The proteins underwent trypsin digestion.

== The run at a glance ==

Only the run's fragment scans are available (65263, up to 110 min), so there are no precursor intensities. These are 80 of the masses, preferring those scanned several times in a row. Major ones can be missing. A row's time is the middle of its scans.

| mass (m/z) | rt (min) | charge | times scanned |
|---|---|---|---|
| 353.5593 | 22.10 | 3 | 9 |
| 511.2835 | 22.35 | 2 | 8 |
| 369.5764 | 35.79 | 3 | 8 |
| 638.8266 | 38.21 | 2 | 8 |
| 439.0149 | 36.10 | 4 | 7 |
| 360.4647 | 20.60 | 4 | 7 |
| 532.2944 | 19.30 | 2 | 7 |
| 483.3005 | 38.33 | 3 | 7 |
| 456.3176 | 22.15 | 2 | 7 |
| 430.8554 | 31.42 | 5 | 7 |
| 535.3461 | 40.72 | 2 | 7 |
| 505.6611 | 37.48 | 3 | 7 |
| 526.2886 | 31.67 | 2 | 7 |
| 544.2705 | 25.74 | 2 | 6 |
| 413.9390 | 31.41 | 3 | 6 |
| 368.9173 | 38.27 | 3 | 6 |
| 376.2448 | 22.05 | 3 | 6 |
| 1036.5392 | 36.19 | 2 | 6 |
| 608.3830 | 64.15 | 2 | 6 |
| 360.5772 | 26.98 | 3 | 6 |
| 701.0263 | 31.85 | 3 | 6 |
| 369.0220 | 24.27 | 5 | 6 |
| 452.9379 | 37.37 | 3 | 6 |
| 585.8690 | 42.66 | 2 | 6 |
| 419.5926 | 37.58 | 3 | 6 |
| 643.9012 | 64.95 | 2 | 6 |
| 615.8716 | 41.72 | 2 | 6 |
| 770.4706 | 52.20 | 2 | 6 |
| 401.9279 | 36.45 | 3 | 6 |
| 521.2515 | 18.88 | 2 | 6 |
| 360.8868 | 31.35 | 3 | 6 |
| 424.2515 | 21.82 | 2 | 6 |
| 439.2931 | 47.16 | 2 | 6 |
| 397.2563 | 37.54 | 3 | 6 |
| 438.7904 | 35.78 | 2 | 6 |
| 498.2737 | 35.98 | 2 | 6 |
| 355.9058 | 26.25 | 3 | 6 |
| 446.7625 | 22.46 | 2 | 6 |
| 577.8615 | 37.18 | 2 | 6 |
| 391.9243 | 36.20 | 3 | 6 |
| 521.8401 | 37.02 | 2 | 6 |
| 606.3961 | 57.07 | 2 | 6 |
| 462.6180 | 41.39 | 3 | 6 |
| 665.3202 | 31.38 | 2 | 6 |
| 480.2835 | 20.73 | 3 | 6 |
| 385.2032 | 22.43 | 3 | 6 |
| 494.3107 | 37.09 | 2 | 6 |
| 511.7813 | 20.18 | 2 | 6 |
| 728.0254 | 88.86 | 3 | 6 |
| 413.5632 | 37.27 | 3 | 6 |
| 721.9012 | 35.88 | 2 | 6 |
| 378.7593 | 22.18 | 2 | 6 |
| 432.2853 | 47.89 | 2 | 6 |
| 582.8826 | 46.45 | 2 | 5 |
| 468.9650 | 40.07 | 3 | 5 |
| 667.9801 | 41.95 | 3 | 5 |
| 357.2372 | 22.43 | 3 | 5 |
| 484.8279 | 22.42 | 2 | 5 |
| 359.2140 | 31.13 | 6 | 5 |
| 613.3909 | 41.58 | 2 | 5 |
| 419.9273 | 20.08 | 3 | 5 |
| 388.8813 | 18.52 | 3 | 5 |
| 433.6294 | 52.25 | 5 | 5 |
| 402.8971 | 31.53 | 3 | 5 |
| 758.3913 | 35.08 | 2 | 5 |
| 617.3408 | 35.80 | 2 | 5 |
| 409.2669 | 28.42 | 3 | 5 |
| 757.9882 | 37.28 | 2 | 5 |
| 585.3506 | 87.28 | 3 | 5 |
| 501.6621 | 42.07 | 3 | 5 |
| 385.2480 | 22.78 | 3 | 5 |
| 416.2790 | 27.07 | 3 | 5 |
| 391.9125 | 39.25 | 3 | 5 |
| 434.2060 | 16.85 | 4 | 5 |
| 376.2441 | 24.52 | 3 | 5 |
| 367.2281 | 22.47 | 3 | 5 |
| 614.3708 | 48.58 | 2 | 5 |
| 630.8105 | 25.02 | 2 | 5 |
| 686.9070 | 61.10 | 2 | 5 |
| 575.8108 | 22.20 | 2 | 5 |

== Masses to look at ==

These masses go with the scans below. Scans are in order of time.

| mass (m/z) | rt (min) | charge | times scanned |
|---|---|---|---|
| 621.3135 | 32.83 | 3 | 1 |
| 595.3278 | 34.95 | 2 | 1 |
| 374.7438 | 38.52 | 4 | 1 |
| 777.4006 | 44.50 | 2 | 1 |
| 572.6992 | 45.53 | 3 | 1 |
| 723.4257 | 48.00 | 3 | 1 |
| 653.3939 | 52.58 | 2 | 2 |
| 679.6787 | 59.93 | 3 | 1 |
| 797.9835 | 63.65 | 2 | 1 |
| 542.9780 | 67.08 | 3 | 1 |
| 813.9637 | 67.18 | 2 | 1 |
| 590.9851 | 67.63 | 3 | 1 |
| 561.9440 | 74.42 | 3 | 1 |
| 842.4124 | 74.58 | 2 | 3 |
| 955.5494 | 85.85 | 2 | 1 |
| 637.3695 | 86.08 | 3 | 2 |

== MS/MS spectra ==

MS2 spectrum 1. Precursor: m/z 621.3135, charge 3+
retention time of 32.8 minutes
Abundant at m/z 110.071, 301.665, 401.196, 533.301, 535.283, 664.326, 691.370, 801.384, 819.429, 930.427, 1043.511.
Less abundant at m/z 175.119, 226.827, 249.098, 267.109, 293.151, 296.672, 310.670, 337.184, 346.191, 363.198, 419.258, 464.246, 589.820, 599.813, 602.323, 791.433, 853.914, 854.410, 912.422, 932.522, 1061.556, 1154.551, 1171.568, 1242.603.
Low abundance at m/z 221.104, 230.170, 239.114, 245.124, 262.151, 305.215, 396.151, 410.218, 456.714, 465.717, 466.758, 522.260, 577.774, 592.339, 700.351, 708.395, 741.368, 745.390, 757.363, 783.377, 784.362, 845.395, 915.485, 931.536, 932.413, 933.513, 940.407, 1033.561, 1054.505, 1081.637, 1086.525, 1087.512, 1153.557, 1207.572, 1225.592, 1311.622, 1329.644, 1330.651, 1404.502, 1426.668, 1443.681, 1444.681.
Matched peaks: 110.071 imm H, 175.119 y1, 239.114 internal EH-CO, 245.124 y2-NH3, 249.098 internal EH-H2O, 262.151 y2, 267.109 internal EH, 305.215 whole tag, 363.198 y3, 396.151 internal EHE, 401.196 y7++, 419.258 b1, 456.714 y8-H2O++, 464.246 y4, 465.717 y8++, 522.260 y9++, 533.301 b2, 535.283 y5, 577.774 y10-NH3++, 592.339 a3, 599.813 b8++, 602.323 b3-H2O, 664.326 y6, 691.370 b4, 741.368 b11-H2O++, 783.377 y7-H2O, 784.362 y7-NH3, 791.433 a5, 801.384 y7, 819.429 b5, 912.422 y8-H2O, 915.485 b6-NH3, 930.427 y8, 1033.561 a7, 1043.511 y9, 1061.556 b7, 1153.557 y10-H2O, 1154.551 y10-NH3, 1171.568 y10, 1225.592 y11-NH3, 1242.603 y11, 1311.622 y12-H2O, 1329.644 y12, 1443.681 y13, 1444.681 y13 iso1
Potential peptides:
#1 (+304.21)-NNSAQLEHEATTSR, probability 0.99

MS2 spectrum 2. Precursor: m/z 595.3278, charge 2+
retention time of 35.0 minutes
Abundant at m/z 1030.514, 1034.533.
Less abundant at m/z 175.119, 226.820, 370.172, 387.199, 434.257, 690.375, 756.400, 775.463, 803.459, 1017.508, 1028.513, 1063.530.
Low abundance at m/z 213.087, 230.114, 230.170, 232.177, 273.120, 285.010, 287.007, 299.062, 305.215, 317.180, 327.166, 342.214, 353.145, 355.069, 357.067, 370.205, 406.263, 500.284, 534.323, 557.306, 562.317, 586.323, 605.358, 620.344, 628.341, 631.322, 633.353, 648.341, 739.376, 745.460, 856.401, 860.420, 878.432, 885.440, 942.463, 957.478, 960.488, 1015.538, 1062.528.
Matched peaks: 175.119 y1, 273.120 y2-NH3, 305.215 whole tag, 370.172 y3-NH3, 387.199 y3, 406.263 a1, 434.257 b1, 500.284 y4, 534.323 a2, 557.306 y5, 562.317 b2, 586.323 p-H2O++, 605.358 a3, 628.341 y6, 633.353 b3, 690.375 b4, 739.376 y7-NH3, 756.400 y7, 775.463 a5, 803.459 b5, 1015.538 b7
Potential peptides:
#1 (+304.21)-EQAGIPDR, probability 0.99

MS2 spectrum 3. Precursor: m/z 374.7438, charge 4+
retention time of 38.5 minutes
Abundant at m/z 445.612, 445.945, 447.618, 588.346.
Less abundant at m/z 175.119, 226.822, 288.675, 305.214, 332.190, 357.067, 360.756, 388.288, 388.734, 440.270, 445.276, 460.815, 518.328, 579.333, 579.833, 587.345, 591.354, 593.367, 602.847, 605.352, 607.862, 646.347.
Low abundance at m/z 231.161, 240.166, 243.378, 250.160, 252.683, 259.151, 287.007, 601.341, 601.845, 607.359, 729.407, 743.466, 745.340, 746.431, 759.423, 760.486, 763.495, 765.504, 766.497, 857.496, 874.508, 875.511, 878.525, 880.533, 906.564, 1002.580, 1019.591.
Matched peaks: 175.119 y1, 231.161 b1++, 288.675 b2++, 305.214 whole tag, 332.190 b3++, 360.756 y3++, 388.734 b4++, 445.276 b5++, 460.815 y5++, 518.328 y6++, 646.347 b3-NH3
Potential peptides:
#1 (+304.21)-RDSILK(+304.21)R, probability 0.99

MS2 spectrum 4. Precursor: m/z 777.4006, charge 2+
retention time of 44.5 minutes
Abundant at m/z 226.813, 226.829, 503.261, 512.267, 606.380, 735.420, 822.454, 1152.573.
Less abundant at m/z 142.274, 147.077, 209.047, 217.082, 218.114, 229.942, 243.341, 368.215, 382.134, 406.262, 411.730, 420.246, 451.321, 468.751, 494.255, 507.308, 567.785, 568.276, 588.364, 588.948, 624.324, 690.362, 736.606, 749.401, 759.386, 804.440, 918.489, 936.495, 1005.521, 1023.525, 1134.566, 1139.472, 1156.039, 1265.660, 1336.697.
Matched peaks: 147.077 y1, 217.082 internal ES, 218.114 y2, 406.262 b1, 507.308 b2, 588.364 b3-H2O, 606.380 b3, 735.420 b4, 804.440 b5-H2O, 822.454 b5, 918.489 b6-H2O, 936.495 b6, 1005.521 b7-H2O, 1023.525 b7, 1134.566 b8-H2O, 1152.573 b8, 1265.660 b9, 1336.697 b10
Potential peptides:
#1 (+304.21)-TTVESNSELAAQ, probability 0.99

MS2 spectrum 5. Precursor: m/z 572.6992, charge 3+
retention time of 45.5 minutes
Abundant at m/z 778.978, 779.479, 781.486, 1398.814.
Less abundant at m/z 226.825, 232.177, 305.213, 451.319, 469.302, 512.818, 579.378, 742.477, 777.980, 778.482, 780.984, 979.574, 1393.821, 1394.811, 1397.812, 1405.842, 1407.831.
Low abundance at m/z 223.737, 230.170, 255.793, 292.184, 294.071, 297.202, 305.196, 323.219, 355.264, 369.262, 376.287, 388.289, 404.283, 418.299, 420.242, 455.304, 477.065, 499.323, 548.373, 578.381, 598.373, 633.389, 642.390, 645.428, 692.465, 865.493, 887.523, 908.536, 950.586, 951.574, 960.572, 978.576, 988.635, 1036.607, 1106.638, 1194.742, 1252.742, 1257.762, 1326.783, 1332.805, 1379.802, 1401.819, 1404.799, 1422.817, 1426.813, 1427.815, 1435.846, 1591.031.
Matched peaks: 305.213 whole tag, 369.262 b1++, 451.319 y1, 469.302 b3++, 512.818 b4++, 579.378 y3, 633.389 b7++, 692.465 y4, 908.536 y6, 979.574 y7, 1194.742 b6
Potential peptides:
#1 (+304.21)-K(+304.21)AESLGAK(+304.21), probability 0.90

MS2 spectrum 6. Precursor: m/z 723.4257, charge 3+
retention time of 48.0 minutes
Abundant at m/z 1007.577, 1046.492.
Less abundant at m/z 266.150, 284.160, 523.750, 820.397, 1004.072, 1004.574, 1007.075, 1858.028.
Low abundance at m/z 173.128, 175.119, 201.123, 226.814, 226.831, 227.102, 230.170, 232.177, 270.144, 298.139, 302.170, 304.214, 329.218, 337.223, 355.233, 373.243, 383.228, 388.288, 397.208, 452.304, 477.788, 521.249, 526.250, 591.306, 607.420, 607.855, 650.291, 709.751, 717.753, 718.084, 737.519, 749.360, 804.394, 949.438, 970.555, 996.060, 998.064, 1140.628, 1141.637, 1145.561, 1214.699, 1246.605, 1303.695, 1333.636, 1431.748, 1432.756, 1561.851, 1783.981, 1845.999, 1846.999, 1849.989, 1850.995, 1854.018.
Matched peaks: 175.119 y1, 304.214 y2++, 477.788 y5++, 607.420 y2, 607.855 b5++, 717.753 p-NH3+++, 718.084 p-NH3+++ iso1, 737.519 b1, 1140.628 y7, 1141.637 y7 iso1, 1214.699 b5, 1303.695 y8, 1431.748 y9, 1432.756 y9 iso1, 1561.851 b8
Potential peptides:
#1 (+304.21)-K(+304.21)QYGEAFEK(+304.21)R, probability 0.90

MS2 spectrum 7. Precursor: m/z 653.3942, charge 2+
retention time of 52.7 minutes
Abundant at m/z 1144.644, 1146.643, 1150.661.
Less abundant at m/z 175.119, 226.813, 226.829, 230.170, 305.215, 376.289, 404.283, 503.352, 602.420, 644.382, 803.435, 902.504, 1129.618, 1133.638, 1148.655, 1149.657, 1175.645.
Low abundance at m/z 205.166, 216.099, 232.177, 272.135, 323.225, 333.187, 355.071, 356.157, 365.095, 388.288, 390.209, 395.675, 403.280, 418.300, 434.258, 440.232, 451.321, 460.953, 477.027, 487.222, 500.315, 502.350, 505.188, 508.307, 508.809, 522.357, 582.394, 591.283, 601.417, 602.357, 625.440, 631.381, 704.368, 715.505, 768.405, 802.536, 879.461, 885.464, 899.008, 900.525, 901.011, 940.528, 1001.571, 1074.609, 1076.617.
Matched peaks: 175.119 y1, 272.135 y2-NH3, 305.215 whole tag, 376.289 a1, 390.209 y3, 404.283 b1, 487.222 y4-NH3, 503.352 b2, 591.283 y5, 602.420 b3, 704.368 y6, 715.505 b4, 802.536 b5, 803.435 y7, 902.504 y8
Potential peptides:
#1 (+304.21)-VVVLSNTNR, probability 0.99

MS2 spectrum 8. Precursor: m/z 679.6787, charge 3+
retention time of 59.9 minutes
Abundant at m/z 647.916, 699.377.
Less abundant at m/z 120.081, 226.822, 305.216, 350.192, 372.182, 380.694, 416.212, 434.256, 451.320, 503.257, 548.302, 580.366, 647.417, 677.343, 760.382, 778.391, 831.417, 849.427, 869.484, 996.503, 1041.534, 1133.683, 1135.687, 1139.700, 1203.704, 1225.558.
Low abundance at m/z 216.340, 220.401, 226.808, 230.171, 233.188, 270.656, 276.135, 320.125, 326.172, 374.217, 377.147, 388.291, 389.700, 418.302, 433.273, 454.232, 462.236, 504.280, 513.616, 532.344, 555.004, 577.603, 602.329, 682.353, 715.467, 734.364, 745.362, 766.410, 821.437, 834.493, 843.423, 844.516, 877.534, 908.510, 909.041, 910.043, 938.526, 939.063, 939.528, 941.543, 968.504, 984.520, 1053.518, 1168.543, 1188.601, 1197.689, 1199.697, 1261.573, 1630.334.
Matched peaks: 120.081 imm F, 276.135 internal AFG, 305.216 whole tag, 320.125 internal FGD, 326.172 internal PVE, 350.192 y6++, 374.217 y3, 377.147 internal FGDG, 434.256 b1, 454.232 y13+++, 503.257 y4, 548.302 b2, 602.329 y5, 677.343 b3, 682.353 y6-NH3, 699.377 y6, 745.362 y14++, 760.382 b4-H2O, 778.391 b4, 821.437 a5, 831.417 b5-H2O, 849.427 b5, 869.484 y8, 968.504 a6, 984.520 y9, 996.503 b6, 1041.534 y10, 1053.518 b7, 1168.543 b8, 1188.601 y11, 1225.558 b9
Potential peptides:
#1 (+304.21)-ENETAFGDGIPVEQAR, probability 0.99

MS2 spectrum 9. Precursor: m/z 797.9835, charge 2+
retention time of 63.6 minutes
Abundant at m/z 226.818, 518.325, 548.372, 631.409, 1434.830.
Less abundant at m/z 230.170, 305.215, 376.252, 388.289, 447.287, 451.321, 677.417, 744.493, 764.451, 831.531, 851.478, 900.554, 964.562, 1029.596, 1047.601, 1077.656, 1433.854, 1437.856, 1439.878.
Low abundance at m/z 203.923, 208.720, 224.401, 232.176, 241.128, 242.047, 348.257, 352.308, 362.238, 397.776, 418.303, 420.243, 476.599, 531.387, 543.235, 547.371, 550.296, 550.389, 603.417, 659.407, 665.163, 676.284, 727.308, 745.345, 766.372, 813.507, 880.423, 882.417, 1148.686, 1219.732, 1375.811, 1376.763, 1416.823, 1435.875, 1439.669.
Matched peaks: 305.215 whole tag, 348.257 a1, 376.252 b1, 447.287 b2, 451.321 y1, 518.325 b3, 548.372 y2, 603.417 a4, 631.409 b4, 659.407 y3-H2O, 677.417 y3, 744.493 b5, 764.451 y4, 813.507 b6-H2O, 831.531 b6, 851.478 y5, 900.554 b7-H2O, 964.562 y6, 1029.596 b8-H2O, 1047.601 b8, 1077.656 y7, 1148.686 y8, 1219.732 y9
Potential peptides:
#1 (+304.21)-AAALLSSEPK(+304.21), probability 0.99

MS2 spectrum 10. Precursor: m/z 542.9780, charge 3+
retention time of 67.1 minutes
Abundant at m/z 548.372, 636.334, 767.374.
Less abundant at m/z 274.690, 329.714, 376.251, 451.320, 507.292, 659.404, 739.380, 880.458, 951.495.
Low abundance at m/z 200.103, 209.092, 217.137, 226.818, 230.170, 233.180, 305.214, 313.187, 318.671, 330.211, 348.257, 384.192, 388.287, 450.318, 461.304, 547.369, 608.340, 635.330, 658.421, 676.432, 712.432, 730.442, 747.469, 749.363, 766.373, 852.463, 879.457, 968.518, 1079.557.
Matched peaks: 200.103 internal AQ, 274.690 y2++, 305.214 whole tag, 313.187 internal LAQ, 348.257 a1, 376.251 b1, 451.320 y1, 507.292 b2, 548.372 y2, 608.340 a3, 636.334 b3, 658.421 y3-H2O, 659.404 y3-NH3, 676.432 y3, 730.442 y4-NH3, 739.380 a4, 747.469 y4, 749.363 b4-H2O, 767.374 b4, 852.463 a5, 880.458 b5, 951.495 b6, 1079.557 b7
Potential peptides:
#1 (+304.21)-AMEMLAQPK(+304.21), probability 0.99

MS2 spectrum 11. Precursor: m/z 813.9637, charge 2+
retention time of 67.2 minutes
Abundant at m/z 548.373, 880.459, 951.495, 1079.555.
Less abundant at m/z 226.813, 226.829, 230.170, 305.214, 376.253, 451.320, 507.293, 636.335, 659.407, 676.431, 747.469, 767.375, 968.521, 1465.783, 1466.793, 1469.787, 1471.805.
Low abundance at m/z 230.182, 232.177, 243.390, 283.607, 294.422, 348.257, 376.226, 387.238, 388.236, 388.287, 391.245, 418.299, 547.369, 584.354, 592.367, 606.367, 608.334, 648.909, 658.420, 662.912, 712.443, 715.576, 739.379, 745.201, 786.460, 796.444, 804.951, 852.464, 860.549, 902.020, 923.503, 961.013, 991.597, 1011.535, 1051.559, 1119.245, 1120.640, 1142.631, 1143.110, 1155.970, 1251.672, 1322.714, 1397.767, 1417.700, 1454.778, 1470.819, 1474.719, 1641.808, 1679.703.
Same neutral mass as scan 10, at another charge and at about the same time. The peaks in common include that scan's b4, b5, b6, b7, y1, y2, y3 and y4.
Matched peaks: 305.214 whole tag, 348.257 a1, 376.253 b1, 451.320 y1, 507.293 b2, 548.373 y2, 608.334 a3, 636.335 b3, 658.420 y3-H2O, 659.407 y3-NH3, 676.431 y3, 739.379 a4, 747.469 y4, 767.375 b4, 804.951 p-H2O++, 852.464 a5, 860.549 y5, 880.459 b5, 923.503 a6, 951.495 b6, 991.597 y6, 1051.559 a7, 1079.555 b7, 1120.640 y7, 1251.672 y8
Potential peptides:
#1 (+304.21)-AMEMLAQPK(+304.21), probability 0.99

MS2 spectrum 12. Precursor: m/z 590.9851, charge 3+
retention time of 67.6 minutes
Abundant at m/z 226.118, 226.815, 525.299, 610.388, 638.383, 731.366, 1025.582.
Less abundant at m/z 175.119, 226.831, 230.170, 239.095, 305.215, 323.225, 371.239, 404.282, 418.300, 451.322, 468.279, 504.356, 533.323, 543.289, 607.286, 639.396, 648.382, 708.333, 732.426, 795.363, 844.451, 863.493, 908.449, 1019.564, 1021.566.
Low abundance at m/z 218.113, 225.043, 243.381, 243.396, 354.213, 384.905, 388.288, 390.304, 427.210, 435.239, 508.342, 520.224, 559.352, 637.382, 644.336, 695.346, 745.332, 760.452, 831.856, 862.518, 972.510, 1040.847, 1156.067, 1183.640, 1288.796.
Matched peaks: 175.119 y1, 305.215 whole tag, 371.239 y3-CH4SO, 435.239 y3, 468.279 b1, 525.299 b2, 543.289 y5-CH4SO, 607.286 y5, 610.388 a3, 638.383 b3, 644.336 y6-CH4SO, 708.333 y6, 731.366 y7-CH4SO, 795.363 y7, 844.451 y8-CH4SO, 863.493 b5, 908.449 y8, 972.510 y9-CH4SO
Potential peptides:
#1 (+304.21)-YGIPQISTGDM(+15.99)LR, probability 0.99

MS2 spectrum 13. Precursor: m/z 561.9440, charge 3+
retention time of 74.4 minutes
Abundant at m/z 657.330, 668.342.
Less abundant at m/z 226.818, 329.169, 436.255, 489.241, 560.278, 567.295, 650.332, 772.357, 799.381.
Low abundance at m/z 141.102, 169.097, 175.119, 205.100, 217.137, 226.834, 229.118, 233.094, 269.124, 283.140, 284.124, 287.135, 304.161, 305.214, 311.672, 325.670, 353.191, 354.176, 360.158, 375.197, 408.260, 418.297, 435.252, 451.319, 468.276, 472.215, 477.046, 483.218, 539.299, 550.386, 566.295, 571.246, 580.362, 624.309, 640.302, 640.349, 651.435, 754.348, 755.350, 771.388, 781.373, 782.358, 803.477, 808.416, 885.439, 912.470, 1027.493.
Matched peaks: 141.102 internal PA-CO, 169.097 internal PA, 175.119 y1, 205.100 internal MT-CO, 229.118 internal LD, 233.094 internal MT, 283.140 internal PAN, 284.124 internal DPA, 287.135 y2-NH3, 304.161 y2, 305.214 whole tag, 329.169 y6++, 354.176 internal PANA, 360.158 internal MLD, 375.197 y3, 408.260 a1, 436.255 b1, 472.215 y4-NH3, 483.218 internal PANAE, 489.241 y4, 539.299 a2, 560.278 y5, 567.295 b2, 640.302 y6-NH3, 640.349 a3, 650.332 b3-H2O, 657.330 y6, 668.342 b3, 754.348 y7-H2O, 771.388 a4, 772.357 y7, 781.373 b4-H2O, 799.381 b4, 885.439 y8, 912.470 b5, 1027.493 b6
Potential peptides:
#1 (+304.21)-MMTMLDPANAER, probability 0.99

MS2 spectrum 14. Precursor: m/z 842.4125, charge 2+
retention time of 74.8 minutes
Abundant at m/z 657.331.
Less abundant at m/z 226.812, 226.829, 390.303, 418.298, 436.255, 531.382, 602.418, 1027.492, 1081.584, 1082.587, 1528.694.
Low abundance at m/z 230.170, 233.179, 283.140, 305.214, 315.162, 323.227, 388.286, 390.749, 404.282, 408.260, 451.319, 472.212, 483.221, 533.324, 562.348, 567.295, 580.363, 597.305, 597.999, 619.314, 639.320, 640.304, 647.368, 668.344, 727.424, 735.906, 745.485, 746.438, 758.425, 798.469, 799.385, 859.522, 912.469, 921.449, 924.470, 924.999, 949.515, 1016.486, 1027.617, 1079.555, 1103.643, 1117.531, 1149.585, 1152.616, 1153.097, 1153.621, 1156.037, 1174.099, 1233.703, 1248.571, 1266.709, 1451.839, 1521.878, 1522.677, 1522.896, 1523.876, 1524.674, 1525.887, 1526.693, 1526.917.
The same neutral mass as scan 13, in a different charge state and at about the same time. Shared peaks include scan 13's b1, b2, b3, b4, b5, b6 and y6.
Matched peaks: 283.140 internal PAN, 305.214 whole tag, 408.260 a1, 436.255 b1, 472.212 y4-NH3, 483.221 internal PANAE, 567.295 b2, 639.320 y6-H2O, 640.304 y6-NH3, 657.331 y6, 668.344 b3, 799.385 b4, 912.469 b5, 1016.486 y9, 1027.492 b6, 1117.531 y10, 1248.571 y11
Potential peptides:
#1 (+304.21)-MMTMLDPANAER, probability 0.99
Probably mixed in: (+304.21)-ILAPGEAFEK(+304.21), charge 2, m/z 842.00; its peaks: 451.319 y1, 531.382 b2, 580.363 y2, 602.418 b3, 798.469 y4, 1081.584 y7, 1103.643 b8, 1152.616 y8

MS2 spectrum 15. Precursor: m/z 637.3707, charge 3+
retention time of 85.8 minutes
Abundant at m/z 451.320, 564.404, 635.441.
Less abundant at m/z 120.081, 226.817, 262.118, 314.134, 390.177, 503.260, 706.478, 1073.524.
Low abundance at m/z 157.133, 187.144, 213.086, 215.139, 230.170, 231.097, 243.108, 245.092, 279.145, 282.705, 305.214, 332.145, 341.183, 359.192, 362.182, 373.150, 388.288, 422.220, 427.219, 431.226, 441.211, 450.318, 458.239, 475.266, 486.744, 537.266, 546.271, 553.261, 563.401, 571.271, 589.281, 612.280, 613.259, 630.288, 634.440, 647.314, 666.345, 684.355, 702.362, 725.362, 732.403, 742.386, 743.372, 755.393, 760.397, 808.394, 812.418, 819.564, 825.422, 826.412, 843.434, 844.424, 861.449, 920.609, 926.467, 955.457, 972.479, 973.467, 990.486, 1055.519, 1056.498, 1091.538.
Matched peaks: 120.081 imm F, 187.144 internal LT-CO, 213.086 internal TE-H2O, 215.139 internal LT, 231.097 internal TE, 243.108 internal NQ, 245.092 b2-NH3, 262.118 b2, 282.705 y2++, 305.214 whole tag, 314.134 internal TET-H2O, 332.145 internal TET, 359.192 internal GSLT, 362.182 a3, 373.150 b3-NH3, 390.177 b3, 451.320 y1, 475.266 a4, 503.260 b4, 564.404 y2, 630.288 b6-NH3, 635.441 y3, 647.314 b6, 706.478 y4, 732.403 a7, 742.386 b7-H2O, 743.372 b7-NH3, 760.397 b7, 819.564 y5, 843.434 b8-H2O, 844.424 b8-NH3, 861.449 b8, 920.609 y6, 972.479 b9-H2O, 973.467 b9-NH3, 990.486 b9, 1073.524 b10-H2O, 1091.538 b10
Potential peptides:
#1 FNQIGSLTETLAAIK(+304.21), probability 0.99

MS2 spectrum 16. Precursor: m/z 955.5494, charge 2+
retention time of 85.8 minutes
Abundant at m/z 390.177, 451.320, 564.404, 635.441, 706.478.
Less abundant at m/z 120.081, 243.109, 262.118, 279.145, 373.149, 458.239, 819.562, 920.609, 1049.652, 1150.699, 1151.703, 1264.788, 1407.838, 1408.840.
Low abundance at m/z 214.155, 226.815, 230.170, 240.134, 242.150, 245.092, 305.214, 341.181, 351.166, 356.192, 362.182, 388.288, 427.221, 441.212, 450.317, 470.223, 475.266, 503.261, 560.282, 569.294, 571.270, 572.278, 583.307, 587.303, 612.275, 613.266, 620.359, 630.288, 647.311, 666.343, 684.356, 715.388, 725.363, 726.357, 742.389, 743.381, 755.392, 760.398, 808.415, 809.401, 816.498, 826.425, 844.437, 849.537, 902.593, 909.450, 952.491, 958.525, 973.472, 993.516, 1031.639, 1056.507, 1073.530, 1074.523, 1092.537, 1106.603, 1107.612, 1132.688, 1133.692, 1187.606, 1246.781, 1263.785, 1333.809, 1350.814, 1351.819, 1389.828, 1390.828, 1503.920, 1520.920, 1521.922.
The same neutral mass as scan 15, at another charge and at about the same time. The peaks in common include scan 15's b6, b7, y1, y2, y3, y4, y5 and y6.
Matched peaks: 120.081 imm F, 214.155 internal QI-CO, 242.150 internal QI, 243.109 internal NQ, 245.092 b2-NH3, 262.118 b2, 305.214 whole tag, 356.192 internal NQI, 362.182 a3, 373.149 b3-NH3, 390.177 b3, 451.320 y1, 475.266 a4, 503.261 b4, 560.282 b5, 564.404 y2, 630.288 b6-NH3, 635.441 y3, 647.311 b6, 706.478 y4, 742.389 b7-H2O, 760.398 b7, 819.562 y5, 902.593 y6-H2O, 920.609 y6, 1031.639 y7-H2O, 1049.652 y7, 1073.530 b10-H2O, 1132.688 y8-H2O, 1133.692 y8-H2O iso1, 1150.699 y8, 1151.703 y8 iso1, 1263.785 y9, 1264.788 y9 iso1, 1350.814 y10, 1351.819 y10 iso1, 1389.828 y11-H2O, 1407.838 y11, 1520.920 y12
Potential peptides:
#1 FNQIGSLTETLAAIK(+304.21), probability 0.99

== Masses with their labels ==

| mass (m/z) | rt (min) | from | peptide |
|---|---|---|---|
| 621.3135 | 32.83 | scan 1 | (+304.21)-NNSAQLEHEATTSR |
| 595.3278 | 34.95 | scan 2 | (+304.21)-EQAGIPDR |
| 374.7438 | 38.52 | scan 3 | (+304.21)-RDSILK(+304.21)R |
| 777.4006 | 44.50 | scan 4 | (+304.21)-TTVESNSELAAQ |
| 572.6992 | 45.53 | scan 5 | (+304.21)-K(+304.21)AESLGAK(+304.21) |
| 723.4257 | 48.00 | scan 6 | (+304.21)-K(+304.21)QYGEAFEK(+304.21)R |
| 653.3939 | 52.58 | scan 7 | (+304.21)-VVVLSNTNR |
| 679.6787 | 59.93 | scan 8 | (+304.21)-ENETAFGDGIPVEQAR |
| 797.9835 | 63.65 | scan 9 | (+304.21)-AAALLSSEPK(+304.21) |
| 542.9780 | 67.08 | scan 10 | (+304.21)-AMEMLAQPK(+304.21) |
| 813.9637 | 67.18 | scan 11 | (+304.21)-AMEMLAQPK(+304.21) |
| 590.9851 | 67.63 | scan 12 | (+304.21)-YGIPQISTGDM(+15.99)LR |
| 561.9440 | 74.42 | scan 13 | (+304.21)-MMTMLDPANAER |
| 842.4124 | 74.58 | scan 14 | (+304.21)-MMTMLDPANAER |
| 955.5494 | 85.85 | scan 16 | FNQIGSLTETLAAIK(+304.21) |
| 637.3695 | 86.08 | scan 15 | FNQIGSLTETLAAIK(+304.21) |